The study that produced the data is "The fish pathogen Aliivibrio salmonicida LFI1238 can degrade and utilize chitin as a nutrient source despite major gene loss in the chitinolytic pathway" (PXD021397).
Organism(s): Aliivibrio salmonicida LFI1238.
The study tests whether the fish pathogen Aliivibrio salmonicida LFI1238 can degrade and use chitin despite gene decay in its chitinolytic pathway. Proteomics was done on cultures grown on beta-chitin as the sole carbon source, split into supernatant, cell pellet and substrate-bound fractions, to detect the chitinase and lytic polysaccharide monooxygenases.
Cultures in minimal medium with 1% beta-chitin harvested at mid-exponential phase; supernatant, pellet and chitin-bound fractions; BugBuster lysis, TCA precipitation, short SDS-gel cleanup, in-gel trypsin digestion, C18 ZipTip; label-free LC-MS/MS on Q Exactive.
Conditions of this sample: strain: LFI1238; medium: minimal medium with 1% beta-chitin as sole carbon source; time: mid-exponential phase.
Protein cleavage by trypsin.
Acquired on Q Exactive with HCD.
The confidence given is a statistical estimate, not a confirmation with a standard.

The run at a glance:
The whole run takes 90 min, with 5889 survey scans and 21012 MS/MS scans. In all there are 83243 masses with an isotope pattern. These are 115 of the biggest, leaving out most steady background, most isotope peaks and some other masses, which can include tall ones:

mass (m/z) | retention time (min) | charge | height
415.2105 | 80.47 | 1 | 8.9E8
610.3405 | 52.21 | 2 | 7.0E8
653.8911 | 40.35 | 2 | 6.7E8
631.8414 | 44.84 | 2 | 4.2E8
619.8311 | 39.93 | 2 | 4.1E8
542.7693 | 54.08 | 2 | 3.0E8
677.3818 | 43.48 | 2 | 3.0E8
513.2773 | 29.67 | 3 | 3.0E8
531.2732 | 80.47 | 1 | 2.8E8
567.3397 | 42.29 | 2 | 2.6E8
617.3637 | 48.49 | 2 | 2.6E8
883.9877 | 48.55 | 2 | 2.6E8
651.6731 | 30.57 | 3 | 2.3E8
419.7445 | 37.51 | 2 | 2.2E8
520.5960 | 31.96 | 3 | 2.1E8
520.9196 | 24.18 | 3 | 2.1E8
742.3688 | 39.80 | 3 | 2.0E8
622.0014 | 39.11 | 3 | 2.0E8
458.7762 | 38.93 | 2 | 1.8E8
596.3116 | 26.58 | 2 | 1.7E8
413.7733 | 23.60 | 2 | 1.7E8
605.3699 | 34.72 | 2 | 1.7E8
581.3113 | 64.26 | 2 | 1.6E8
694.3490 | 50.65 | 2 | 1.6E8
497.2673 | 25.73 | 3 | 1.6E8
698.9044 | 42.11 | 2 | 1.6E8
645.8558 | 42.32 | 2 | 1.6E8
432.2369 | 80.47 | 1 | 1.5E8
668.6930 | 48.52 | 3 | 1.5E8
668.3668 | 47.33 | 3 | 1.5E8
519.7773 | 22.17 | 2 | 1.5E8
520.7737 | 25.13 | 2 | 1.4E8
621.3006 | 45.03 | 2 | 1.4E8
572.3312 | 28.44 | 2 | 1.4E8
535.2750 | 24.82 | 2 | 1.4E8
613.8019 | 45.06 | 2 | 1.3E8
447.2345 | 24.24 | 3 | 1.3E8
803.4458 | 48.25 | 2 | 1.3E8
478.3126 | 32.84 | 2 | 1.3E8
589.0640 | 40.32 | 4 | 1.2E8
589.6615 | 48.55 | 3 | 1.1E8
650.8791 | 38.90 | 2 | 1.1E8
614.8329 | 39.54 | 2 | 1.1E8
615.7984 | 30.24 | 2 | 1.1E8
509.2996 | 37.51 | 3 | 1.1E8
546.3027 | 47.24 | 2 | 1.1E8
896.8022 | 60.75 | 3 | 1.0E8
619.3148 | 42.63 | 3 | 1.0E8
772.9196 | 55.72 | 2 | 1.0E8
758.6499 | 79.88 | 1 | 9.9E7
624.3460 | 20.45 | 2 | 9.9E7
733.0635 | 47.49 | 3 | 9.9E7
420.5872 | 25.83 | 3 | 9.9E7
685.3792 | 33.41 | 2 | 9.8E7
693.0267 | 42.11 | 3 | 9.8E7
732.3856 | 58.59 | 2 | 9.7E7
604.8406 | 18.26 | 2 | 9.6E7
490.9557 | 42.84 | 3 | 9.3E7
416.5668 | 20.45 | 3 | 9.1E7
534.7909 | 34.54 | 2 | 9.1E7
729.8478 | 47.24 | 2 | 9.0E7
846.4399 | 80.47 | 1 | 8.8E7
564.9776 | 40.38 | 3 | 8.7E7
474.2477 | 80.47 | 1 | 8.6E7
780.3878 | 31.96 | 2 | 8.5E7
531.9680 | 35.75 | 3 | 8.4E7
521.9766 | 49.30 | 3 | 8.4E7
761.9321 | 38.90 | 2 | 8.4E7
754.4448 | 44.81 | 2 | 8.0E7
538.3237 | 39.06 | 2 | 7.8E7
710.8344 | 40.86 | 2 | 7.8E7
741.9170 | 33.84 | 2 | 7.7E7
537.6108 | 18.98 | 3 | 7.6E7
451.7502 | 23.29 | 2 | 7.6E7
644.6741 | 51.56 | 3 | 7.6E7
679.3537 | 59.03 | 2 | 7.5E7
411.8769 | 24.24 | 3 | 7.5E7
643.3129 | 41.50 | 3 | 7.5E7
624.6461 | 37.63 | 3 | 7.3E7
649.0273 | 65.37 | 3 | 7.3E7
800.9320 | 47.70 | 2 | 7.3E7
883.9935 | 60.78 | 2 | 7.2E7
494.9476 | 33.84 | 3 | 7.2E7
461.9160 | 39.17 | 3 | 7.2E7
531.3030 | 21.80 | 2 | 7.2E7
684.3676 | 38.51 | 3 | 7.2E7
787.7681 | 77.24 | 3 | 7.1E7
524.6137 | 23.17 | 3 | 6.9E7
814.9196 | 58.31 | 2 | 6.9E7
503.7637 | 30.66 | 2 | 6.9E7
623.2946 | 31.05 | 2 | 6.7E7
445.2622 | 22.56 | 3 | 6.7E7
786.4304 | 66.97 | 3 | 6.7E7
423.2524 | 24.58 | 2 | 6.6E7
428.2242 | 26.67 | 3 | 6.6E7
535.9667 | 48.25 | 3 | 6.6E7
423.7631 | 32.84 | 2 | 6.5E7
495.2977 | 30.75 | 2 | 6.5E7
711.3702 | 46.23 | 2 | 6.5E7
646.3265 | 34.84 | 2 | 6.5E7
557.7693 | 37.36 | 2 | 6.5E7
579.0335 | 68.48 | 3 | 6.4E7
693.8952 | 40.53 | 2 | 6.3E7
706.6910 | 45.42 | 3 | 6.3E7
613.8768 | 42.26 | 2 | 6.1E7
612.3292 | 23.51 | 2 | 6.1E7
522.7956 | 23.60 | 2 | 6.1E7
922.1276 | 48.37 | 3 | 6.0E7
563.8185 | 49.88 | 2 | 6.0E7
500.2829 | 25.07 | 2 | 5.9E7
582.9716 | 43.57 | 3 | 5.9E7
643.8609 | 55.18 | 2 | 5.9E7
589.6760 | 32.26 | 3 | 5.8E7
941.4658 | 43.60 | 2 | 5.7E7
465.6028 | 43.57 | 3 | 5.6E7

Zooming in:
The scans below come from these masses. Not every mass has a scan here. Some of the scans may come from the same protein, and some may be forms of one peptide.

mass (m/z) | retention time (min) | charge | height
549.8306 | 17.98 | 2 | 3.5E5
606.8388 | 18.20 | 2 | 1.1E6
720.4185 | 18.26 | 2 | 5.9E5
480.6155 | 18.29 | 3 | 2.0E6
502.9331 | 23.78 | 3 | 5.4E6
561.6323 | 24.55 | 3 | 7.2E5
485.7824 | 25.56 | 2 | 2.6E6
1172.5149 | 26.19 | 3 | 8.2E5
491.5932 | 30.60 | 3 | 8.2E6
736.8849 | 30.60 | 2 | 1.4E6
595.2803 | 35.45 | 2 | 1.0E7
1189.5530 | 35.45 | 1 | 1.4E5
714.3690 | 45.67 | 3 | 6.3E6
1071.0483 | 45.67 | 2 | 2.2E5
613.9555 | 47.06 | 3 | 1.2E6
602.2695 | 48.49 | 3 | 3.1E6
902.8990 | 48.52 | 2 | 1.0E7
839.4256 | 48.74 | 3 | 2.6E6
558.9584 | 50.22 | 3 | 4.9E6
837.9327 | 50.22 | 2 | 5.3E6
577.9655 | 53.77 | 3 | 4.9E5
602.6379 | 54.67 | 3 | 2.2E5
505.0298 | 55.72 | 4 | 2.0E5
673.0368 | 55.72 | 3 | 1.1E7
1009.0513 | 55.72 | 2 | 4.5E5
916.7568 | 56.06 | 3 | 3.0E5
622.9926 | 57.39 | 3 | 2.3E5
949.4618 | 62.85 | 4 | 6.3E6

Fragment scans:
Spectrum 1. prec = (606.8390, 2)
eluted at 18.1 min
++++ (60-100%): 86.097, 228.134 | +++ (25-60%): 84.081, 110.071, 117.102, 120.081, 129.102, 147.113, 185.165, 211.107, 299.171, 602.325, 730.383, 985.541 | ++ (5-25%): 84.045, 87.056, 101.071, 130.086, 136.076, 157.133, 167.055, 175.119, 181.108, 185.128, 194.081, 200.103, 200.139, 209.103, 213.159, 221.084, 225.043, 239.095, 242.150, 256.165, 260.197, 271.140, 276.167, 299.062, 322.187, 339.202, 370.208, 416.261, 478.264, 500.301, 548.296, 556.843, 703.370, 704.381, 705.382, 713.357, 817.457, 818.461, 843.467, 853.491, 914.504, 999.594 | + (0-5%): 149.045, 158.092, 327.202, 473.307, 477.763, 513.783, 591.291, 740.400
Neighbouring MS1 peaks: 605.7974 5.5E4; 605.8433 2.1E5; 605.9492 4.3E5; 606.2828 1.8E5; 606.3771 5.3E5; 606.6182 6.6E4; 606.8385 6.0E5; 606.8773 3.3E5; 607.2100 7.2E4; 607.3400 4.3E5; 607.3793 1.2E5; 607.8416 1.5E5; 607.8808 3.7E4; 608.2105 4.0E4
Assignments:
84.045	Imm-E-H2O
86.097	Imm-L/I
101.071	Imm-Q
157.133	internal-AI-CO
158.092	y1-NH3
175.119	y1
185.128	internal-AI
200.103	internal-QA
200.139	a2
211.107	b2-NH3
228.134	b2
242.150	internal-IQ
256.165	internal-AAI
271.140	internal-QAA
299.171	b3
370.208	b4
416.261	y3
548.296	y10-H2O 2+
602.325	y5
713.357	y6-NH3
730.383	y6
843.467	y7
914.504	y8
985.541	y9
Hits: {"VQAAIQGEQLR": "confident"}
Source protein: Nucleotide-binding protein VSAL_I1728 (VSAL_I1728, B6EN03)

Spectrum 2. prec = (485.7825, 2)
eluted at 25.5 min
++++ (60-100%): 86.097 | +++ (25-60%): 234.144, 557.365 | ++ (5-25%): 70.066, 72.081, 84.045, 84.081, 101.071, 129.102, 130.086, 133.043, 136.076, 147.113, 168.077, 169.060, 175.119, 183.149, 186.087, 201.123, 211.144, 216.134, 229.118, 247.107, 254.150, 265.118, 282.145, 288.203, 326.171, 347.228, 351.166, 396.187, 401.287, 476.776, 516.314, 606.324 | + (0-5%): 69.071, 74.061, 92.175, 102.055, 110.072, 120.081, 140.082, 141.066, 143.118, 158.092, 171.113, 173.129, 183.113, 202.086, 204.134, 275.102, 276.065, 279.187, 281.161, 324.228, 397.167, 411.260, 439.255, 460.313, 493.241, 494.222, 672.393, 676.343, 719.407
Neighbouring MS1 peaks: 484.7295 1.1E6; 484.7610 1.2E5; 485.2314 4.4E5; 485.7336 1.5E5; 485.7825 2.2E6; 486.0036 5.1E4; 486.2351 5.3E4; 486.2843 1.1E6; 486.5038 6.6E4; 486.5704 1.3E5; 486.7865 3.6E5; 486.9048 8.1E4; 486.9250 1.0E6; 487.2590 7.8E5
Assignments:
70.066	Imm-P
84.045	Imm-Q-NH3
84.081	Imm-K-NH3
86.097	Imm-L/I
101.071	a1
129.102	y1-H2O
130.086	y1-NH3
143.118	internal-GI-CO
147.113	y1
158.092	a2
168.077	b2-H2O
169.060	b2-NH3
171.113	internal-GI
173.129	internal-IS-CO
183.113	internal-IS-H2O
183.149	internal-PL-CO
186.087	b2
201.123	internal-IS
211.144	internal-PL
216.134	y2-H2O
229.118	internal-ID
234.144	y2
279.187	y5 2+
281.161	b3-H2O
282.145	b3-NH3
324.228	internal-PLI
326.171	internal-IDP
347.228	y3
396.187	b4-H2O
397.167	b4-NH3
411.260	internal-PLIS
439.255	internal-IDPL
460.313	y4
476.776	precursor-H2O 2+
493.241	b5-H2O
494.222	b5-NH3
557.365	y5
606.324	b6-H2O
672.393	y6
719.407	b7-H2O
Hits: {"QGIDPLISK": "confident"}
Source protein: Nucleotide-binding protein VSAL_I1728 (VSAL_I1728, B6EN03)

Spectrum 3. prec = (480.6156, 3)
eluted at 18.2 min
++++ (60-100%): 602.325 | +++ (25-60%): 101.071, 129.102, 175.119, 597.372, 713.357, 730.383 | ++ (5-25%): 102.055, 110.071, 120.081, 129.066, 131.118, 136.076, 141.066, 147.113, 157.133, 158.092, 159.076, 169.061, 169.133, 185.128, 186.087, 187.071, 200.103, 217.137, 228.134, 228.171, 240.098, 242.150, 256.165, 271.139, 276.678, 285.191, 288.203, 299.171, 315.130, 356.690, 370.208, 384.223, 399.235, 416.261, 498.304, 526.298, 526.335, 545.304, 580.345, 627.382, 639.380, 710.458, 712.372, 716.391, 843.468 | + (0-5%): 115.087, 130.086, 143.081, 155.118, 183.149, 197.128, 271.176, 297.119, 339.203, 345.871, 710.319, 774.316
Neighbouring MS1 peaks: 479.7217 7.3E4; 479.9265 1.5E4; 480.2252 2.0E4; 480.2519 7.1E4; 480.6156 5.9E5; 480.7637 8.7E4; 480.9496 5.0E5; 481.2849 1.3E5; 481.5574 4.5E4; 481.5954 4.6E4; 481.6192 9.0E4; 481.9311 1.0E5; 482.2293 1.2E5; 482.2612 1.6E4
Compared with scan 1, this peptide measures about 227.16 Da heavier. The peaks in common include that scan's y1, y3, y5, y6 and y7. Shifted by that mass: scan 1's b3 to 526.335 (b5 here), b4 to 597.372 (b6 here).
Assignments:
101.071	Imm-Q
102.055	Imm-E
115.087	internal-AA-CO
143.081	internal-AA
155.118	b3-H2O 2+
157.133	internal-AI-CO
158.092	y1-NH3
159.076	internal-GE-CO
169.061	internal-GE-H2O
175.119	y1
185.128	internal-AI
186.087	internal-QG
187.071	internal-GE
200.103	internal-QA
228.134	internal-VQ
228.171	b2
242.150	internal-IQ
256.165	internal-AAI
271.139	internal-QAA
271.176	y2-NH3
288.203	y2
297.119	internal-QGE-H2O
299.171	internal-VQA
315.130	internal-QGE
356.690	y6-H2O 2+
370.208	internal-VQAA
384.223	internal-QAAI
399.235	y3-NH3
416.261	y3
526.335	b5
545.304	y4
580.345	b6-NH3
597.372	b6
602.325	y5
710.458	b7
712.372	y6-H2O
713.357	y6-NH3
730.383	y6
843.468	y7
Hits: {"VKVQAAIQGEQLR": "confident"}
Source protein: Nucleotide-binding protein VSAL_I1728 (VSAL_I1728, B6EN03)

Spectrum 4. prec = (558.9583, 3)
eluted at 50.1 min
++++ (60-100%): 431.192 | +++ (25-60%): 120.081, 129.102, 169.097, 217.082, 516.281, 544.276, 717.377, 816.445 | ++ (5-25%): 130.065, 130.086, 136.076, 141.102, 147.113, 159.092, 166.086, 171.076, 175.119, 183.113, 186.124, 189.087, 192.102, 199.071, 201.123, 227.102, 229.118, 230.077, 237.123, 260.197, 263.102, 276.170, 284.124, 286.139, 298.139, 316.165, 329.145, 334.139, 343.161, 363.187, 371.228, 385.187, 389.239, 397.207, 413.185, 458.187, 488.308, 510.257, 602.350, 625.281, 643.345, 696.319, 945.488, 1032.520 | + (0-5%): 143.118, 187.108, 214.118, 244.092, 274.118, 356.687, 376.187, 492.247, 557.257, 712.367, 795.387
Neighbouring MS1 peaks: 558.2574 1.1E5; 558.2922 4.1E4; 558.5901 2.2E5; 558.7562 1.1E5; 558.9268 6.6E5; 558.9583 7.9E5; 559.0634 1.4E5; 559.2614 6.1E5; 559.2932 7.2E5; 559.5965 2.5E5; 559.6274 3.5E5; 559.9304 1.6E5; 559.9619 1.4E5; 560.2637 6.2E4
Assignments:
120.081	Imm-F
129.102	y1-H2O
130.086	y1-NH3
141.102	a2
147.113	y1
169.097	b2
186.124	internal-NV-CO
187.108	internal-VS
189.087	internal-SE-CO
199.071	internal-SE-H2O
201.123	internal-DI-CO
214.118	internal-NV
217.082	internal-SE
229.118	internal-DI
230.077	internal-DN
260.197	y2
263.102	internal-FD
316.165	b3
329.145	internal-VDN
334.139	internal-AFD
343.161	internal-NVE
371.228	y3-H2O
376.187	internal-FDI
389.239	y3
413.185	b4-H2O
431.192	b4
458.187	internal-EVDN
488.308	y4
516.281	a5
544.276	b5
602.350	y5
643.345	b6
712.367	b7-H2O
717.377	y6
816.445	y7
945.488	y8
1032.520	y9
Hits: {"PAFDIVSEVDNVELK": "confident"}
Source protein: Nucleotide-binding protein VSAL_I1728 (VSAL_I1728, B6EN03)

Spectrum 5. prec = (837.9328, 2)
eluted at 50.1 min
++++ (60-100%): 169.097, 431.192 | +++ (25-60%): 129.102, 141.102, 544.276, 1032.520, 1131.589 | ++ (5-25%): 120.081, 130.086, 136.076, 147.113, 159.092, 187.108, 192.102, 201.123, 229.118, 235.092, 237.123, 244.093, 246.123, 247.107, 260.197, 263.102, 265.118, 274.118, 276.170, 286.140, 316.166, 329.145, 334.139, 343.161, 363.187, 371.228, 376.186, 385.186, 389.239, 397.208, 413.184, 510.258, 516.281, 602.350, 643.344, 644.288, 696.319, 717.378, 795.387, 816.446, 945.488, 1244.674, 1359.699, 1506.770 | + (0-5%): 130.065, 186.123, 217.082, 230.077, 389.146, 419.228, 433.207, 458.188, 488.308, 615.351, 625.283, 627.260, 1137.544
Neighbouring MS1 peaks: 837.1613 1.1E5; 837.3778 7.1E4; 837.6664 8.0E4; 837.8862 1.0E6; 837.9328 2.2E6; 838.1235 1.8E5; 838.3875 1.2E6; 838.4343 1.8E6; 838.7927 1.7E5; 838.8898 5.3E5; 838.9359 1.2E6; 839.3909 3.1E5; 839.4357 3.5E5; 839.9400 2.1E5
Same neutral mass as scan 4, in a different charge state and at about the same time. Shared peaks include that scan's y2, y3, y4, y5, y6, y7, y8 and y9.
Assignments:
120.081	Imm-F
129.102	y1-H2O
130.086	y1-NH3
141.102	a2
147.113	y1
169.097	b2
187.108	internal-VS
201.123	internal-DI-CO
217.082	internal-SE
229.118	internal-DI
230.077	internal-DN
260.197	y2
263.102	internal-FD
316.166	b3
329.145	internal-VDN
334.139	internal-AFD
343.161	internal-NVE
371.228	y3-H2O
376.186	internal-FDI
389.239	y3
413.184	b4-H2O
431.192	b4
458.188	internal-EVDN
488.308	y4
516.281	a5
544.276	b5
602.350	y5
615.351	a6
643.344	b6
717.378	y6
816.446	y7
945.488	y8
1032.520	y9
1131.589	y10
1244.674	y11
1359.699	y12
1506.770	y13
Hits: {"PAFDIVSEVDNVELK": "confident"}
Source protein: Nucleotide-binding protein VSAL_I1728 (VSAL_I1728, B6EN03)

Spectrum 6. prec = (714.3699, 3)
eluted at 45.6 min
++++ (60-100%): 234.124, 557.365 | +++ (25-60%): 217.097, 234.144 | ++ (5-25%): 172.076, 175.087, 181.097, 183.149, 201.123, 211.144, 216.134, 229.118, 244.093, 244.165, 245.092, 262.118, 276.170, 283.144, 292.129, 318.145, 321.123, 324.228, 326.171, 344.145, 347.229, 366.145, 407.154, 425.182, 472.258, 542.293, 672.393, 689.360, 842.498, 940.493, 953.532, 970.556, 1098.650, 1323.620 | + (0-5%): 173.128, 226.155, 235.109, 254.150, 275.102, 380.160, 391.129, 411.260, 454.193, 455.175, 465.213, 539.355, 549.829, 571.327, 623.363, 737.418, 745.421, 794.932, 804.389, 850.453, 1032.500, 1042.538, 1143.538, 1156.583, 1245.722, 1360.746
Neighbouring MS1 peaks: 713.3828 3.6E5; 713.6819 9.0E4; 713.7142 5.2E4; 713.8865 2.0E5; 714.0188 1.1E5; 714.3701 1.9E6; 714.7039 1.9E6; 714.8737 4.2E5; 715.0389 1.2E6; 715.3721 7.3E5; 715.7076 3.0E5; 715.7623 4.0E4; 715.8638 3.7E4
Relative to scan 2, the neutral mass is about 1170.54 Da heavier. Recurring here: that scan's y2, y3, y5 and y6.
Assignments:
173.128	internal-IS-CO
183.149	internal-PL-CO
201.123	internal-IS
211.144	internal-PL
216.134	y2-H2O
229.118	internal-DI
234.124	a2
234.144	y2
244.093	internal-QD
245.092	b2-NH3
262.118	b2
276.170	internal-FK
292.129	internal-YQ
324.228	internal-PLI
326.171	internal-IDP
344.145	internal-DID
347.229	y3
407.154	internal-YQD
411.260	internal-PLIS
425.182	b3
539.355	y5-H2O
549.829	y10 2+
557.365	y5
623.363	y11 2+
672.393	y6
737.418	y13 2+
794.932	y14 2+
842.498	y8
850.453	y15-NH3 2+
940.493	y16 2+
953.532	y9-NH3
970.556	y9
1098.650	y10
1245.722	y11
1360.746	y12
Hits: {"NFYQDIDFKQGIDPLISK": "confident"}
Source protein: Nucleotide-binding protein VSAL_I1728 (VSAL_I1728, B6EN03)

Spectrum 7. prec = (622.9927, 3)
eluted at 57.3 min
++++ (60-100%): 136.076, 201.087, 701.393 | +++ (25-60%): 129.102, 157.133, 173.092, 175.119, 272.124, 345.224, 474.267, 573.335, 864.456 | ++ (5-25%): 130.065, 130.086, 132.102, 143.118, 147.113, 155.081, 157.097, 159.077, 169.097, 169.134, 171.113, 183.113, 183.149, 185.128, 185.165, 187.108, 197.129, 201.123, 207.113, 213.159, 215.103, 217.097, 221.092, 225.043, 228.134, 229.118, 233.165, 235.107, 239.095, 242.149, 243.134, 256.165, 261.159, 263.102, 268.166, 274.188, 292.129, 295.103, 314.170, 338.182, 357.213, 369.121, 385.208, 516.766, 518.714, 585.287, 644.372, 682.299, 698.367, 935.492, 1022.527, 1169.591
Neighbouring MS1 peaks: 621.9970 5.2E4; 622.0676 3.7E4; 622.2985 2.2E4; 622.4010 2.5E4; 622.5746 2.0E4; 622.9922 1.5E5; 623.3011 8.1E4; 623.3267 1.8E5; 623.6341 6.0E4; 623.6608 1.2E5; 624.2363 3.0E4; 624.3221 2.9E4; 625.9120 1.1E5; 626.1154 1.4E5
Assignments:
136.076	Imm-Y
143.118	internal-AV-CO
157.133	internal-AL-CO
159.077	internal-SA
171.113	internal-AV
173.092	a2
175.119	y1
185.128	internal-AL
201.087	b2
201.123	internal-VE-CO
207.113	internal-FS-CO
217.097	internal-FS-H2O
221.092	internal-YG
228.134	internal-GAV
229.118	internal-VE
233.165	internal-IF-CO
235.107	internal-FS
243.134	internal-EI
256.165	internal-ALA
261.159	internal-IF
272.124	b3
274.188	y2
292.129	internal-AYG
314.170	internal-EAL
345.224	y3
357.213	a4
385.208	b4
474.267	y4
573.335	y5
585.287	b6
644.372	y6
698.367	b7
701.393	y7
864.456	y8
935.492	y9
1022.527	y10
1169.591	y11
Hits: {"AEALAEIFSAYGAVEAVR": "confident"}
Source protein: Shikimate dehydrogenase (NADP(+)) (aroE, B6EP29)

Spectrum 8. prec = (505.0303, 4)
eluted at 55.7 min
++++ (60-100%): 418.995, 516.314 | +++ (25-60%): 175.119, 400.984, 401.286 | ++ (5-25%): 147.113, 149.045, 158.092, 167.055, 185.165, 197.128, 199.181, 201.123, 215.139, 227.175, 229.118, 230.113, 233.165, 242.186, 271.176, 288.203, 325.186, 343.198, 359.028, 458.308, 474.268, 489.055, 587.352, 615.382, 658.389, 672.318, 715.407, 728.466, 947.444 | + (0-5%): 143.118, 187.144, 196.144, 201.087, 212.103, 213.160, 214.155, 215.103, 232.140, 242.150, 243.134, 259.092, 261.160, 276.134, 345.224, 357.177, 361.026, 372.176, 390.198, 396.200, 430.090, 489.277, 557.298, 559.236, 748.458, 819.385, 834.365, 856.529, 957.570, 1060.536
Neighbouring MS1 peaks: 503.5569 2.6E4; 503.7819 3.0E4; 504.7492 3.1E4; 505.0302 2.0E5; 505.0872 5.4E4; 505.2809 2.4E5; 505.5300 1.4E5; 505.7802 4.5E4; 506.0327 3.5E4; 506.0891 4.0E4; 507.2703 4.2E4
Assignments:
158.092	y1-NH3
175.119	y1
242.186	b2
271.176	y2-NH3
288.203	y2
325.186	internal-QLT-H2O
343.198	internal-QLT
401.286	y3
516.314	y4
557.298	b5
615.382	y5
672.318	b6
728.466	y6
819.385	b7
856.529	y7
947.444	b8
957.570	y8
1060.536	b9
Hits: {"IKAEDDFQLTQLVDILR": "confident"}
Source protein: Nucleotide-binding protein VSAL_I1728 (VSAL_I1728, B6EN03)

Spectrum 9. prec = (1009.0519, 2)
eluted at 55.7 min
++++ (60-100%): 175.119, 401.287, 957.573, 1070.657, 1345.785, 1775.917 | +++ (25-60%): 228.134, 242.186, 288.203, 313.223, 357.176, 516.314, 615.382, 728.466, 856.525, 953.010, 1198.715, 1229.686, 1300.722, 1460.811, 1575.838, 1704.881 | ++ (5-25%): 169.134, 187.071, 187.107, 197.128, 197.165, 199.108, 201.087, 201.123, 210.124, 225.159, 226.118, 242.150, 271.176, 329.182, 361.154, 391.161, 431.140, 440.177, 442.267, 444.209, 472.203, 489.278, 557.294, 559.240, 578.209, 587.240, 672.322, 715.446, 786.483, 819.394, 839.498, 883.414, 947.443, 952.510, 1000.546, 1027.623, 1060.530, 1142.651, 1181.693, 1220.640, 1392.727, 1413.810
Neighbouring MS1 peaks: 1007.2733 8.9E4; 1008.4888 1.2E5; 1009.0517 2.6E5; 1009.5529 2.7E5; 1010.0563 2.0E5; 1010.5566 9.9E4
Same neutral mass as scan 8, in a different charge state and at about the same time. The peaks in common include scan 8's y1, y2, y3, y4, y5, y6, y7 and y8.
Assignments:
175.119	y1
201.087	internal-AE
225.159	b2-NH3
242.150	internal-QL
242.186	b2
271.176	y2-NH3
288.203	y2
313.223	b3
329.182	internal-KAE
391.161	internal-DFQ
401.287	y3
431.140	internal-AEDD
442.267	b4
444.209	internal-KAED
516.314	y4
557.294	b5
615.382	y5
672.322	b6
728.466	y6
819.394	b7
839.498	y7-NH3
856.525	y7
947.443	b8
952.510	y16 2+
953.010	y16 2+ isotope
957.573	y8
1000.546	precursor-NH3 2+
1060.530	b9
1070.657	y9
1181.693	y10-NH3
1198.715	y10
1345.785	y11
1460.811	y12
1575.838	y13
1704.881	y14
1775.917	y15
Hits: {"IKAEDDFQLTQLVDILR": "confident"}
Source protein: Nucleotide-binding protein VSAL_I1728 (VSAL_I1728, B6EN03)
Apparently also in the isolation window: GVGENFLASDQLALLNVTR (2+), giving y4 489.278, y6 715.446, y7 786.483, y9 1027.623, y10 1142.651, y11 1229.686, y12 1300.722, y13 1413.810

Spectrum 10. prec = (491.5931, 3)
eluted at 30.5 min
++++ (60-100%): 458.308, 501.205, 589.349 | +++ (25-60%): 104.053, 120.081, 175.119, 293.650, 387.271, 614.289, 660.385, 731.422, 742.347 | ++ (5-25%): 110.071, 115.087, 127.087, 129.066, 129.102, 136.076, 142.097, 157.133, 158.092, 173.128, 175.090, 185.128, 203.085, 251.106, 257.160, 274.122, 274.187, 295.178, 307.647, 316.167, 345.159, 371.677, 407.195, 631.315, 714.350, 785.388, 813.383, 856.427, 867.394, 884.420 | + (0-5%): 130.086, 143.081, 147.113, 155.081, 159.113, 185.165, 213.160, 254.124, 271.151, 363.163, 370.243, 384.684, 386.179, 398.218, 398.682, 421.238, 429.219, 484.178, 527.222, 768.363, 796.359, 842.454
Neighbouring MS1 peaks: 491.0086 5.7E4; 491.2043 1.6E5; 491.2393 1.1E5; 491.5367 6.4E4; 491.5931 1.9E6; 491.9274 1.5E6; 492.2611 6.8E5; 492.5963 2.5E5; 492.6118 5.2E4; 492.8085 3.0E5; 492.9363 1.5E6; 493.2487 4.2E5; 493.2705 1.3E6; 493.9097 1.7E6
Assignments:
104.053	Imm-M
115.087	internal-AA-CO
143.081	internal-AA
157.133	internal-AI-CO
158.092	y1-NH3
175.090	internal-AM-CO
175.119	y1
185.128	internal-AI
185.165	internal-IV-CO
203.085	internal-AM
213.160	internal-IV
251.106	b4 2+
254.124	b2-NH3
257.160	y2-NH3
271.151	b2
274.122	internal-AAM
274.187	y2
295.178	y5 2+
307.647	b5 2+
316.167	internal-MAI
345.159	internal-AAMA
363.163	b6-NH3 2+
370.243	y3-NH3
371.677	b6 2+
386.179	b3
387.271	y3
398.682	b7-NH3 2+
407.195	b7 2+
458.308	y4
484.178	b4-NH3
501.205	b4
589.349	y5
614.289	b5
660.385	y6
714.350	a6
731.422	y7
742.347	b6
785.388	a7
796.359	b7-NH3
813.383	b7
842.454	y8-NH3
856.427	a8
867.394	b8-NH3
884.420	b8
Hits: {"NRDDLQAAMAIVR": "confident"}
Source protein: Nucleotide-binding protein VSAL_I1728 (VSAL_I1728, B6EN03)

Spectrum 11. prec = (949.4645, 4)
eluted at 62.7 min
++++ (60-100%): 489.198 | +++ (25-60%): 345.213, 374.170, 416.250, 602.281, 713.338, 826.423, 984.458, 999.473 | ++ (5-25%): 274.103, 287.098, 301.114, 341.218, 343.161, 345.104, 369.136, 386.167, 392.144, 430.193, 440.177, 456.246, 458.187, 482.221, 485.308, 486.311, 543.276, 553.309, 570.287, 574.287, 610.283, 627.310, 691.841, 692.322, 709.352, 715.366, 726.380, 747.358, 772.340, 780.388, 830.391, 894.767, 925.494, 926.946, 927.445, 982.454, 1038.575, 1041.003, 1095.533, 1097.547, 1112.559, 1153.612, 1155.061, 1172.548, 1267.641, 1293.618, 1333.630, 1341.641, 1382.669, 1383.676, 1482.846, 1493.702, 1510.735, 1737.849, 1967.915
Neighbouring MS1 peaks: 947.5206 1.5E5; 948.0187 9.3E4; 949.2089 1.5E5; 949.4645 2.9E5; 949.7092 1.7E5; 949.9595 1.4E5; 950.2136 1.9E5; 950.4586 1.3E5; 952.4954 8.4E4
Assignments: nothing assigned
Hits: not identified

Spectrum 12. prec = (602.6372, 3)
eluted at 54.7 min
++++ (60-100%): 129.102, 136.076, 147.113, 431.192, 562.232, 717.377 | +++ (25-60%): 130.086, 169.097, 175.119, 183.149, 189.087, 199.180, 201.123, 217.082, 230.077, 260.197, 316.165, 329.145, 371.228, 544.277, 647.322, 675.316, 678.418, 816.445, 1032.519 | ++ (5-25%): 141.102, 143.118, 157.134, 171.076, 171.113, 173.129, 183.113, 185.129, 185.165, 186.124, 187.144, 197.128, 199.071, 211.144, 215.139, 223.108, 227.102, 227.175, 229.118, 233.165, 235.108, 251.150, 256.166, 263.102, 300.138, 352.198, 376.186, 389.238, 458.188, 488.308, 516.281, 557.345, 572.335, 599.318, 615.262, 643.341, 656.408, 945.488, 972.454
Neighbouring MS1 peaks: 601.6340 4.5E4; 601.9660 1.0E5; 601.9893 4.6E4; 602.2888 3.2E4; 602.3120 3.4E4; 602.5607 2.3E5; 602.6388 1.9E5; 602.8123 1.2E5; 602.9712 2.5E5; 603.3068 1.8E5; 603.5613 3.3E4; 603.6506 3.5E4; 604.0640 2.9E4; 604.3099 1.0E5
Compared with scan 4, this peptide measures about 131.04 Da heavier. Recurring here: scan 4's y1, y2, y3, y4, y6, y7, y8 and y9. Shifted by that mass: that scan's b2 to 300.138 (b3 here), b4 to 562.232 (b5 here), b5 to 675.316 (b6 here).
Assignments:
129.102	y1-H2O
130.086	y1-NH3
147.113	y1
260.197	y2
300.138	b3
316.165	internal-PAF
329.145	internal-VDN
371.228	y3-H2O
376.186	internal-FDI
389.238	y3
431.192	internal-PAFD
458.188	internal-EVDN
488.308	y4
544.277	internal-PAFDI
562.232	b5
643.341	internal-PAFDIV
647.322	a6
675.316	b6
717.377	y6
816.445	y7
945.488	y8
972.454	b9-H2O
1032.519	y9
Hits: {"MPAFDIVSEVDNVELK": "confident"}
Source protein: Nucleotide-binding protein VSAL_I1728 (VSAL_I1728, B6EN03)

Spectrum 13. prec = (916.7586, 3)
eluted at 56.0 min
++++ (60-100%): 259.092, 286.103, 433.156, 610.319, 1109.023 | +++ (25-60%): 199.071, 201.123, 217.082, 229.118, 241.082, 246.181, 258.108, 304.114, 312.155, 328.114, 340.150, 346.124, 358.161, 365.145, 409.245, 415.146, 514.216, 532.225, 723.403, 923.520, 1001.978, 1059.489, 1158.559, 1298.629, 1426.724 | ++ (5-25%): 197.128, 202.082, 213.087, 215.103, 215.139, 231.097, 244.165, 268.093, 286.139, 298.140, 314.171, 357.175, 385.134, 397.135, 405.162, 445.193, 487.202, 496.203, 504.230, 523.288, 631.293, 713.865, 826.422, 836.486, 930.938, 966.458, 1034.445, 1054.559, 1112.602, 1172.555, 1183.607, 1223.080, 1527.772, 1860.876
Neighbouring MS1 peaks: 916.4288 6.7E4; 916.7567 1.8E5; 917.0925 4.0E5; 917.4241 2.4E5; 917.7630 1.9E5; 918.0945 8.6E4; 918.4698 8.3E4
Assignments:
199.071	internal-SE-H2O
201.123	internal-SL
202.082	internal-SN
215.103	internal-VD
217.082	internal-SE
229.118	internal-EV
231.097	internal-EE-CO
241.082	internal-EE-H2O
246.181	y2
258.108	internal-DAA
259.092	internal-EE
286.103	b3-H2O
286.139	internal-VDA
304.114	b3
314.171	internal-VVD
328.114	internal-SEE-H2O
340.150	internal-EEV-H2O
346.124	internal-SEE
357.175	internal-VDAA
358.161	internal-EEV
365.145	internal-SNY
405.162	a4
409.245	y3
415.146	b4-H2O
433.156	b4
445.193	internal-SEEV
504.230	a5
514.216	b5-H2O
523.288	y4
532.225	b5
610.319	y5
631.293	b6
713.865	y12 2+
723.403	y6
836.486	y7
923.520	y8
930.938	y16 2+
966.458	y17 2+
1001.978	y18 2+
1054.559	y9
1059.489	y19 2+
1109.023	y20 2+
1158.559	y21 2+
1183.607	y10
1223.080	y22 2+
1298.629	y11
1426.724	y12
1527.772	y13
1860.876	y16
Hits: {"SSEEVVDAASDMTKDEMSLISNYVK": "confident"}
Source protein: Zinc ribbon-containing protein (VSAL_I0991, B6EIN3)

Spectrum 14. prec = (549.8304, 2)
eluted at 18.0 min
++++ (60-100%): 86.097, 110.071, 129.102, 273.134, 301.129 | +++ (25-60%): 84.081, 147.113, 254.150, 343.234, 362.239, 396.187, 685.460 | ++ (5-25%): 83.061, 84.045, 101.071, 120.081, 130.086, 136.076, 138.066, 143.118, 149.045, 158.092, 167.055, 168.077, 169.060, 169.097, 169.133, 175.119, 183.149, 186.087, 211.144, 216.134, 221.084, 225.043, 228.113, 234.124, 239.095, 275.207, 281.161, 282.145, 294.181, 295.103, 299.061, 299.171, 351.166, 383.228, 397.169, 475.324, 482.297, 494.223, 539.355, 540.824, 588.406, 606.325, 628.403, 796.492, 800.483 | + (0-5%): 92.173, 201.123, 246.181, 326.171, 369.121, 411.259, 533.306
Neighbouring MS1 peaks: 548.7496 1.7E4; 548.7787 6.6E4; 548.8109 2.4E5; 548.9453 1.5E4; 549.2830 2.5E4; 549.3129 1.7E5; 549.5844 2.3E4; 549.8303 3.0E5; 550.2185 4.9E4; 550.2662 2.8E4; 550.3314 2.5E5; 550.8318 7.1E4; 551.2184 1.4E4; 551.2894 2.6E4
Compared with scan 2, the neutral mass is about 128.10 Da heavier. Recurring here: scan 2's b2 and y1. Shifted by that mass, divided by the ion's charge: that scan's y2 to 362.239 (y3 here), y3 to 475.324 (y4 here), y4 to 588.406 (y5 here), y5 to 685.460 (y6 here), y5 2+ to 343.234 (y6 2+ here).
Assignments:
84.045	Imm-Q-NH3
84.081	Imm-K-NH3
86.097	Imm-L/I
101.071	a1
129.102	y1-H2O
130.086	y1-NH3
147.113	y1
158.092	a2
168.077	b2-H2O
169.060	b2-NH3
186.087	b2
275.207	y2
281.161	b3-H2O
282.145	b3-NH3
299.171	b3
326.171	internal-IDP
343.234	y6 2+
362.239	y3
396.187	b4-H2O
397.169	b4-NH3
411.259	internal-PLIS
475.324	y4
494.223	b5-NH3
539.355	internal-PLISK
540.824	precursor-H2O 2+
588.406	y5
606.325	b6-H2O
685.460	y6
800.483	y7
Hits: {"QGIDPLISKK": "confident"}
Source protein: Nucleotide-binding protein VSAL_I1728 (VSAL_I1728, B6EN03)

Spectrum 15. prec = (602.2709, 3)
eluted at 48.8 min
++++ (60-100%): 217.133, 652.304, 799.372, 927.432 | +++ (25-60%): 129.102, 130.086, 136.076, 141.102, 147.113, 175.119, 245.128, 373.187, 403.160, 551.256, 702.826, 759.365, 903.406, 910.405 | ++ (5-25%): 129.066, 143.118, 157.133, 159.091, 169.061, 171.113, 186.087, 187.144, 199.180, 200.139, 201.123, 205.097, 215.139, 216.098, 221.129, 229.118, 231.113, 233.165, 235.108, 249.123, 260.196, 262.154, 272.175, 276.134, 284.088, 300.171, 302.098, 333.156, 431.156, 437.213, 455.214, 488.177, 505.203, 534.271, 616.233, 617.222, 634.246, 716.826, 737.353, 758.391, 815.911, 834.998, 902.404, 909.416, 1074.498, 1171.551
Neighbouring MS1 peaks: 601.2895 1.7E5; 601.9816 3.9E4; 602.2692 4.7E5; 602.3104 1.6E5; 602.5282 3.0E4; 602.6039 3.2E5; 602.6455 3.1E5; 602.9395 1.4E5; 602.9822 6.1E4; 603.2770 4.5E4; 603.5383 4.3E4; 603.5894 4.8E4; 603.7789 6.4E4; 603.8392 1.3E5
Assignments:
169.061	b2-H2O
276.134	y4 2+
284.088	b3-H2O
302.098	b3
333.156	internal-FGQ
373.187	internal-QPF
431.156	b4-H2O
437.213	y3
455.214	y7-H2O 2+
488.177	b5-H2O
551.256	y4
616.233	b6-H2O
617.222	b6-NH3
634.246	b6
652.304	y5
799.372	y6
909.416	y7-H2O
910.405	y7-NH3
927.432	y7
1074.498	y8
1171.551	y9
Hits: {"EGDFGQPFQFTNFRD": "confident"}
Source protein: Nucleotide-binding protein VSAL_I1728 (VSAL_I1728, B6EN03)

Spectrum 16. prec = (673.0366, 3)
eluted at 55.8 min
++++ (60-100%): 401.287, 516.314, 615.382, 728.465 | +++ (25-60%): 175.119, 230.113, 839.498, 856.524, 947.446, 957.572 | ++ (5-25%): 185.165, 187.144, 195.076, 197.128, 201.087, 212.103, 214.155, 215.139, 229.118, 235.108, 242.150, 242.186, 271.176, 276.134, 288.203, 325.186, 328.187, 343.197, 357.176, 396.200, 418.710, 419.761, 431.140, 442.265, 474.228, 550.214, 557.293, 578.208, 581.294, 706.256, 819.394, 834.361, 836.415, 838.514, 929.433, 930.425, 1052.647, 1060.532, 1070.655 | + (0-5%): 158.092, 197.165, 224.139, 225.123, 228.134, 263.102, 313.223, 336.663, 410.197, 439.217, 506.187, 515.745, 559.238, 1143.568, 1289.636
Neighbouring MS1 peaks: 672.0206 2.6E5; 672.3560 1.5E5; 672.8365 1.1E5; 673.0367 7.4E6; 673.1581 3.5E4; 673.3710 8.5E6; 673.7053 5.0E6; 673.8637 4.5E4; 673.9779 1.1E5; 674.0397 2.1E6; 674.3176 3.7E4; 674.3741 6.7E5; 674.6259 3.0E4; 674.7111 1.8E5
Same neutral mass as scan 9, in a different charge state and at about the same time. Shared peaks include scan 9's y2, y3, y4, y5, y6, y7, y8 and y9.
Assignments:
158.092	y1-NH3
175.119	y1
187.144	internal-LT-CO
197.128	internal-LT-H2O
201.087	internal-AE
212.103	internal-TQ-H2O
214.155	internal-QL-CO
215.139	internal-LT
229.118	internal-DI
230.113	internal-TQ
235.108	internal-DF-CO
242.150	internal-QL
242.186	b2
263.102	internal-DF
271.176	y2-NH3
276.134	internal-FQ
288.203	y2
313.223	b3
325.186	internal-QLT-H2O
328.187	internal-LVD
336.663	b6 2+
343.197	internal-QLT
401.287	y3
410.197	b7 2+
419.761	y7-H2O 2+
431.140	internal-AEDD
442.265	b4
474.228	b8 2+
506.187	internal-DDFQ
516.314	y4
557.293	b5
581.294	b10 2+
615.382	y5
728.465	y6
819.394	b7
838.514	y7-H2O
839.498	y7-NH3
856.524	y7
929.433	b8-H2O
930.425	b8-NH3
947.446	b8
957.572	y8
1052.647	y9-H2O
1060.532	b9
1070.655	y9
1143.568	b10-H2O
1289.636	b11
Hits: {"IKAEDDFQLTQLVDILR": "confident"}
Source protein: Nucleotide-binding protein VSAL_I1728 (VSAL_I1728, B6EN03)

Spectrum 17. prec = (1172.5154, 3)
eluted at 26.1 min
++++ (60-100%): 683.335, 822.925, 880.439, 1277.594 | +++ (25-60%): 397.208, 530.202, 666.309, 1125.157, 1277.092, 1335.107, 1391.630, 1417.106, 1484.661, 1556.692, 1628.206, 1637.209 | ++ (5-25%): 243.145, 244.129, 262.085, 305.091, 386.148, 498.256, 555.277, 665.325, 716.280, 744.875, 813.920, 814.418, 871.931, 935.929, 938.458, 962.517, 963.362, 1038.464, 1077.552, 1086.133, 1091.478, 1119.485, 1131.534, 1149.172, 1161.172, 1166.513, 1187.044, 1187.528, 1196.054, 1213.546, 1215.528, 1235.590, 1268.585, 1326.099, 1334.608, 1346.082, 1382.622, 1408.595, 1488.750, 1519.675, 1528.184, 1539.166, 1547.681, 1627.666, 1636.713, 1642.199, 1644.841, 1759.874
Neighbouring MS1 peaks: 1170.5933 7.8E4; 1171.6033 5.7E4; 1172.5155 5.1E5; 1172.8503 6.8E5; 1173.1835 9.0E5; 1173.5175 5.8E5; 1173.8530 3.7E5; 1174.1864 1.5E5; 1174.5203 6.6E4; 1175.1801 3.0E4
Assignments: nothing assigned
Hits: no peptide assigned

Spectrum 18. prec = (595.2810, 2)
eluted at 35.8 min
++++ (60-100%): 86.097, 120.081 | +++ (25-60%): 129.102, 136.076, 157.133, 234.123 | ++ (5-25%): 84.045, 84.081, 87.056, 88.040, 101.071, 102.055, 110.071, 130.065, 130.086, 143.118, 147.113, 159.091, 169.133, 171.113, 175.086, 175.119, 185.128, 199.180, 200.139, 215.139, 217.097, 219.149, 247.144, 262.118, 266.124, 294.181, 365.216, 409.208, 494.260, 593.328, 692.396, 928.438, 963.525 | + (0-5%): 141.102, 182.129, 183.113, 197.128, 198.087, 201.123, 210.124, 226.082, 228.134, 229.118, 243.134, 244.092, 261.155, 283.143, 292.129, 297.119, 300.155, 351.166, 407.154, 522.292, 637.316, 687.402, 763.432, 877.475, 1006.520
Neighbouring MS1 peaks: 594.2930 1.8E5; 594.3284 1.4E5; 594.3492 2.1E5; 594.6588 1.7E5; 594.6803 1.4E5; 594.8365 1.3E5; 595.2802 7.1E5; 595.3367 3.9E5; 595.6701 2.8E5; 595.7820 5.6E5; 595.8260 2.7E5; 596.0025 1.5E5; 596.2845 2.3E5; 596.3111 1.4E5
Against scan 6, the neutral mass is about 951.54 Da lighter. Recurring here: scan 6's b2. Moved by the same mass: scan 6's y10 to 147.113 (y1 here), y11 to 294.181 (y2 here), y12 to 409.208 (y3 here).
Assignments:
84.045	Imm-Q-NH3
84.081	Imm-K-NH3
86.097	Imm-L/I
87.056	a1
88.040	Imm-D
101.071	Imm-Q
120.081	Imm-F
129.102	y1-H2O
130.086	y1-NH3
136.076	Imm-Y
147.113	y1
201.123	internal-DI-CO
229.118	internal-DI
234.123	a2
244.092	internal-QD
262.118	b2
292.129	internal-YQ
294.181	y2
407.154	internal-YQD
409.208	y3
522.292	y4
637.316	y5
928.438	y7
Hits: {"NFYQDIDFK": "confident"}
Source protein: Nucleotide-binding protein VSAL_I1728 (VSAL_I1728, B6EN03)
Apparently also in the isolation window: ALENAVVEAFK (2+), giving b2 185.128, y3 365.216, y4 494.260, y5 593.328, y6 692.396, y7 763.432, y8 877.475, y9 1006.520

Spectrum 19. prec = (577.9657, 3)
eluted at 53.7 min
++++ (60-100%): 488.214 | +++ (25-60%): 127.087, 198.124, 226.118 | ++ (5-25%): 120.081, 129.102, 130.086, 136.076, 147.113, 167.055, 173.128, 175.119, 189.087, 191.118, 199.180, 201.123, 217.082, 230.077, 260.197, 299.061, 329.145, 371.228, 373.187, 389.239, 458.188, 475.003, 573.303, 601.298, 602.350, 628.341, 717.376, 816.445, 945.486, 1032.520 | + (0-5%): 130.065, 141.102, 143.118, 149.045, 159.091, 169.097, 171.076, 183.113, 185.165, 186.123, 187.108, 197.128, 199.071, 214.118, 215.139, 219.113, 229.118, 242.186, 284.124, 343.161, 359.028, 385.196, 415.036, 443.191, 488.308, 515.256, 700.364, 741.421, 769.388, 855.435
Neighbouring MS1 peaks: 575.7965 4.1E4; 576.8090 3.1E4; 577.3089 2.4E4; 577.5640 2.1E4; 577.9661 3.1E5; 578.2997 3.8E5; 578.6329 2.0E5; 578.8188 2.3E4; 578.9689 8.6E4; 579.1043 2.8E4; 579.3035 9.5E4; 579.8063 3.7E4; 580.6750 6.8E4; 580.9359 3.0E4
Relative to scan 4, the neutral mass is about 57.02 Da heavier. The peaks in common include that scan's y2, y3, y4, y5, y6, y7, y8 and y9. Moved by the same mass: that scan's b2 to 226.118, b3 to 373.187, b4 to 488.214, b5 to 601.298, b6 to 700.364.
Assignments:
120.081	Imm-F
127.087	a1
129.102	y1-H2O
130.086	y1-NH3
147.113	y1
169.097	internal-VS-H2O
186.123	internal-NV-CO
187.108	internal-VS
189.087	internal-SE-CO
191.118	internal-AF-CO
198.124	a2
199.071	internal-SE-H2O
201.123	internal-DI-CO
214.118	internal-NV
217.082	internal-SE
219.113	internal-AF
226.118	b2
229.118	internal-DI
230.077	internal-DN
242.186	y2-H2O
260.197	y2
329.145	internal-VDN
343.161	internal-NVE
371.228	y3-H2O
373.187	b3
389.239	y3
458.188	internal-EVDN
488.214	b4
488.308	y4
573.303	a5
601.298	b5
602.350	y5
700.364	b6
717.376	y6
769.388	b7-H2O
816.445	y7
945.486	y8
1032.520	y9
Hits: {"[+57.0215]-PAFDIVSEVDNVELK": "leaning"}
Source protein: Nucleotide-binding protein VSAL_I1728 (VSAL_I1728, B6EN03), if the peptide is right

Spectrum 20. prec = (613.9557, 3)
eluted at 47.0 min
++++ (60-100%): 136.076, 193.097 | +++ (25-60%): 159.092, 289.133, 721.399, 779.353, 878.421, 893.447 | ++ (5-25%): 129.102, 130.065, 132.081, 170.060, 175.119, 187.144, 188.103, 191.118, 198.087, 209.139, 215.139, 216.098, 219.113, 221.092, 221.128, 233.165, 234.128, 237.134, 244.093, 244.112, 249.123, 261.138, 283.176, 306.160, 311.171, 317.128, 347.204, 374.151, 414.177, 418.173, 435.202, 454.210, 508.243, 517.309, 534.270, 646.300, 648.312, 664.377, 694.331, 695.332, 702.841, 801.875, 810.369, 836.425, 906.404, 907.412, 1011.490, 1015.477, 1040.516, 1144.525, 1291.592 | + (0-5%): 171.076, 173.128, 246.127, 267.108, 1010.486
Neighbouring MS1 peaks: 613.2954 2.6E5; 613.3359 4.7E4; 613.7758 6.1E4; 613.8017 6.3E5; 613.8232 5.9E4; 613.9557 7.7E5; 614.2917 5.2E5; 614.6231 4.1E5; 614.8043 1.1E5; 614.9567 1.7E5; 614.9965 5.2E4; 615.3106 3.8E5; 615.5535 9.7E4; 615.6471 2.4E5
Assignments:
136.076	Imm-Y
175.119	y1
187.144	internal-TI-CO
188.103	internal-NT-CO
193.097	a2
198.087	internal-NT-H2O
209.139	internal-HV-CO
215.139	internal-TI
216.098	internal-NT
221.092	b2
237.134	internal-HV
267.108	internal-EH
317.128	b3-H2O
414.177	internal-FEH
418.173	b4-H2O
435.202	y3
508.243	y8 2+
534.270	y4
646.300	y10 2+
648.312	y5
694.331	b12-H2O 2+
702.841	y11 2+
779.353	y6
801.875	y13-NH3 2+
878.421	y7
1015.477	y8
1144.525	y9
1291.592	y10
Hits: {"GYNTIFEHVMNVMER": "confident"}
Source protein: Zinc ribbon-containing protein (VSAL_I0991, B6EIN3)
Apparently also in the isolation window: WFGDGFGIATR (2+), giving y3 347.204, y5 517.309, y6 664.377, y7 721.399, y8 836.425, y9 893.447, y10 1040.516

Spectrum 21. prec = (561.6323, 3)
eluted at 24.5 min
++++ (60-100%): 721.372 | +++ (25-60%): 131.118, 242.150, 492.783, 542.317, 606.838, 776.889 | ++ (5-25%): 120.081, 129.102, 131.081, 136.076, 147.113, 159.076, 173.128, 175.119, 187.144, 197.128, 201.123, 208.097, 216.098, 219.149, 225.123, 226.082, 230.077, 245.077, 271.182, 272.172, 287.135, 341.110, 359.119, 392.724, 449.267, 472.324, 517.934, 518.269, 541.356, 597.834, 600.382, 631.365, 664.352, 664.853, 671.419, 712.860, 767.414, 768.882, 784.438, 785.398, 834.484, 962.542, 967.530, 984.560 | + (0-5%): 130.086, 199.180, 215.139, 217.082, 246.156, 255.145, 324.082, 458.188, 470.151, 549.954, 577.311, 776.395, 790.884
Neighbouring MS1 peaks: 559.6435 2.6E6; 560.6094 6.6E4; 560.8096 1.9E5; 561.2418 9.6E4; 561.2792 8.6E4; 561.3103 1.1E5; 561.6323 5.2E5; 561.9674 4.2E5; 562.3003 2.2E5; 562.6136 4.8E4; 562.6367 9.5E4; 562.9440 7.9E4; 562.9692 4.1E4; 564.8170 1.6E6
Assignments:
173.128	internal-SI-CO
175.119	y1
201.123	internal-SI
217.082	internal-DE-CO
225.123	b2-NH3
230.077	internal-ND
242.150	b2
245.077	internal-DE
255.145	y2-NH3
271.182	y4 2+
272.172	y2
341.110	internal-NDE-H2O
359.119	internal-NDE
392.724	y6 2+
449.267	y7 2+
458.188	internal-NDEV
492.783	y8 2+
541.356	y4
542.317	y9 2+
597.834	y10-H2O 2+
606.838	y10 2+
664.352	y11 2+
664.853	y11 2+ isotope
712.860	y12-NH3 2+
721.372	y12 2+
767.414	y6-NH3
776.395	y13-H2O 2+
776.889	y13-NH3 2+
784.438	y6
785.398	y13 2+
967.530	y8-NH3
984.560	y8
Hits: {"LQNDEVSINELRPR": "confident"}
Source protein: Uncharacterized protein (VSAL_I0133, B6EP91)
Apparently also in the isolation window: SAGAYAQIIAR (2+), giving b2 159.076, b3 216.098, y2 246.156, b4 287.135, y4 472.324, y5 600.382, y6 671.419, y7 834.484, y9 962.542

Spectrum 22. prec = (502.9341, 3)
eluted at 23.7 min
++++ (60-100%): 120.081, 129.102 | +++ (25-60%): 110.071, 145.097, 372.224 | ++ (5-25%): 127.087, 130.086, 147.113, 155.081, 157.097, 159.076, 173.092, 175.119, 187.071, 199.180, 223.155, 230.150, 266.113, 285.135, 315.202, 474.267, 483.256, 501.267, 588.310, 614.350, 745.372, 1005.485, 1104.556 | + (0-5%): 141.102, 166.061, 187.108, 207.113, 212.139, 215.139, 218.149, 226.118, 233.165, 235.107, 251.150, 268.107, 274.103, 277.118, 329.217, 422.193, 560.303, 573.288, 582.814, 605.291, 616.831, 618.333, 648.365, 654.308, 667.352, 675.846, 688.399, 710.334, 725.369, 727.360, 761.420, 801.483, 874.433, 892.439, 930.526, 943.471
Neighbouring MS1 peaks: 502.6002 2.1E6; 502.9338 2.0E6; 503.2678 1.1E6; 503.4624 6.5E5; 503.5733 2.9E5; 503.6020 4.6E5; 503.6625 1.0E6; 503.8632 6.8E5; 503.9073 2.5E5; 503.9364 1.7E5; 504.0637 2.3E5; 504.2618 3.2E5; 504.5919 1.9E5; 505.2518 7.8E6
Assignments:
120.081	Imm-F
129.102	a2
130.086	y1-NH3
147.113	y1
157.097	b2
274.103	internal-DAS
560.303	y5
582.814	y10 2+
618.333	y11 2+
675.846	y12 2+
688.399	y6
801.483	y7
930.526	y8
Hits: {"GVDASFELKGENIK": "confident"}
Source protein: Nucleotide-binding protein VSAL_I1728 (VSAL_I1728, B6EN03)
Apparently also in the isolation window: TATKVDEFLEGPAK (3+), giving b2 173.092, y2 218.149, y3 315.202, y4 372.224, y5 501.267, y6 614.350, b7 745.372, y7 761.420, b8 892.439, y9 1005.485, y10 1104.556

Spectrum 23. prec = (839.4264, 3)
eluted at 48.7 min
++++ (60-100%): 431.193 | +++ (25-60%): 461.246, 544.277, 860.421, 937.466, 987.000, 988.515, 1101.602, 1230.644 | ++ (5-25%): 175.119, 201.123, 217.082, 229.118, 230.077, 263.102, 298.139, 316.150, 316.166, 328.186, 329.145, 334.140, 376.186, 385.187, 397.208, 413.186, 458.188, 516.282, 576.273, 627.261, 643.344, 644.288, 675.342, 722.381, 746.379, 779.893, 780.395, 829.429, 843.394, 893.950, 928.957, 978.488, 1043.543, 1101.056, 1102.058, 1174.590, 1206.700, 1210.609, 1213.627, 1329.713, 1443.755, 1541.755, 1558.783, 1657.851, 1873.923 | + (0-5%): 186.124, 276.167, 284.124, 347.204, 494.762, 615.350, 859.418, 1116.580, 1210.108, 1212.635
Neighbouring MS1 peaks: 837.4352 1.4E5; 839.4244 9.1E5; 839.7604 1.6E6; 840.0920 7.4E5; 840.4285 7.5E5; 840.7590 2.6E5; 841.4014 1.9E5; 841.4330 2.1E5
Against scan 4, the neutral mass is about 841.40 Da heavier. Shared peaks include that scan's b3, b4, b5 and b6. Shifted by that mass: that scan's y1 to 988.515 (y9 here), y2 to 1101.602 (y10 here), y3 to 1230.644 (y11 here), y4 to 1329.713 (y12 here), y5 to 1443.755 (y13 here).
Assignments:
175.119	y1
201.123	internal-DI-CO
217.082	internal-SE
229.118	internal-DI
230.077	internal-DN
263.102	internal-FD
276.167	y2
298.139	internal-VSE-H2O
316.150	internal-VSE
316.166	b3
328.186	internal-DIV
329.145	internal-VDN
334.140	internal-AFD
347.204	y3
376.186	internal-FDI
413.186	b4-H2O
431.193	b4
458.188	internal-EVDN
461.246	y4
494.762	y9 2+
516.282	a5
544.277	b5
576.273	y5
615.350	a6
643.344	b6
675.342	y6
722.381	y13 2+
746.379	y7
779.893	y14 2+
780.395	y14 2+ isotope
829.429	y15 2+
843.394	y8-NH3
859.418	b8
860.421	y8
893.950	y16 2+
928.957	y17-NH3 2+
937.466	y17 2+
978.488	y18-NH3 2+
987.000	y18 2+
988.515	y9
1043.543	y19 2+
1101.056	y20 2+
1101.602	y10
1174.590	y21 2+
1210.108	y22 2+
1210.609	y22 2+ isotope
1212.635	y11-H2O
1213.627	y11-NH3
1230.644	y11
1329.713	y12
1443.755	y13
1541.755	y14-NH3
1558.783	y14
1657.851	y15
1873.923	y17
Hits: {"PAFDIVSEVDNVELKNAVDNATR": "confident"}
Source protein: Nucleotide-binding protein VSAL_I1728 (VSAL_I1728, B6EN03)

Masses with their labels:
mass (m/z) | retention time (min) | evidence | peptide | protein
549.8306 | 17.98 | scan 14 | QGIDPLISKK | VSAL_I1728
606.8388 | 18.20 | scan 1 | VQAAIQGEQLR | VSAL_I1728
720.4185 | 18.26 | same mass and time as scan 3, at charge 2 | VKVQAAIQGEQLR | VSAL_I1728
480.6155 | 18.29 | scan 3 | VKVQAAIQGEQLR | VSAL_I1728
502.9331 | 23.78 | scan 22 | GVDASFELKGENIK | VSAL_I1728
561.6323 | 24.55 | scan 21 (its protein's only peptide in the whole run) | LQNDEVSINELRPR | Uncharacterized protein (B6EP91) (rests on one peptide)
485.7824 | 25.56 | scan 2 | QGIDPLISK | VSAL_I1728
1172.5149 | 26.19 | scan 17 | unknown | -
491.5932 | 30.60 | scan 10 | NRDDLQAAMAIVR | VSAL_I1728
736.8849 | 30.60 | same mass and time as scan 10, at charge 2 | NRDDLQAAMAIVR | VSAL_I1728
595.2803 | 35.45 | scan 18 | NFYQDIDFK | VSAL_I1728
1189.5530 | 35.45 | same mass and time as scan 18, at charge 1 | NFYQDIDFK | VSAL_I1728
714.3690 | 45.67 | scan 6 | NFYQDIDFKQGIDPLISK | VSAL_I1728
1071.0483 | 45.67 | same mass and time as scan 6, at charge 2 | NFYQDIDFKQGIDPLISK | VSAL_I1728
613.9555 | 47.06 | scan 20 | GYNTIFEHVMNVMER | Zinc ribbon-containing protein (B6EIN3)
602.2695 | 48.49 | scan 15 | EGDFGQPFQFTNFRD | VSAL_I1728
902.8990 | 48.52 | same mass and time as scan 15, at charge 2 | EGDFGQPFQFTNFRD | VSAL_I1728
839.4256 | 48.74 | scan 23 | PAFDIVSEVDNVELKNAVDNATR | VSAL_I1728
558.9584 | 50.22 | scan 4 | PAFDIVSEVDNVELK | VSAL_I1728
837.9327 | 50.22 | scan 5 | PAFDIVSEVDNVELK | VSAL_I1728
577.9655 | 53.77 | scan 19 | [+57.0215]-PAFDIVSEVDNVELK (uncertain) | VSAL_I1728, if the peptide is right
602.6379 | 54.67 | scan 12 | MPAFDIVSEVDNVELK | VSAL_I1728
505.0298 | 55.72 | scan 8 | IKAEDDFQLTQLVDILR | VSAL_I1728
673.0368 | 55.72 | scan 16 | IKAEDDFQLTQLVDILR | VSAL_I1728
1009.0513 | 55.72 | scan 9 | IKAEDDFQLTQLVDILR | VSAL_I1728
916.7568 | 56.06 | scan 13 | SSEEVVDAASDMTKDEMSLISNYVK | Zinc ribbon-containing protein (B6EIN3)
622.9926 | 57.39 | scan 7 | AEALAEIFSAYGAVEAVR | aroE
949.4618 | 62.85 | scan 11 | unknown | -

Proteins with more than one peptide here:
- Scans 1, 2, 3, 4, 5, 6, 8, 9, 10, 12, 14, 15, 16, 18, 22 and 23: 13 peptides of Nucleotide-binding protein VSAL_I1728 (VSAL_I1728, B6EN03). These scans cover residues 1-24, 34-64, 88-106, 116-128 and 133-160 of its 160 residues. Scan 19 may belong here too.
- Scans 13 and 20: 2 peptides of Zinc ribbon-containing protein (VSAL_I0991, B6EIN3). These scans cover residues 7-21 and 32-56 of its 160 residues.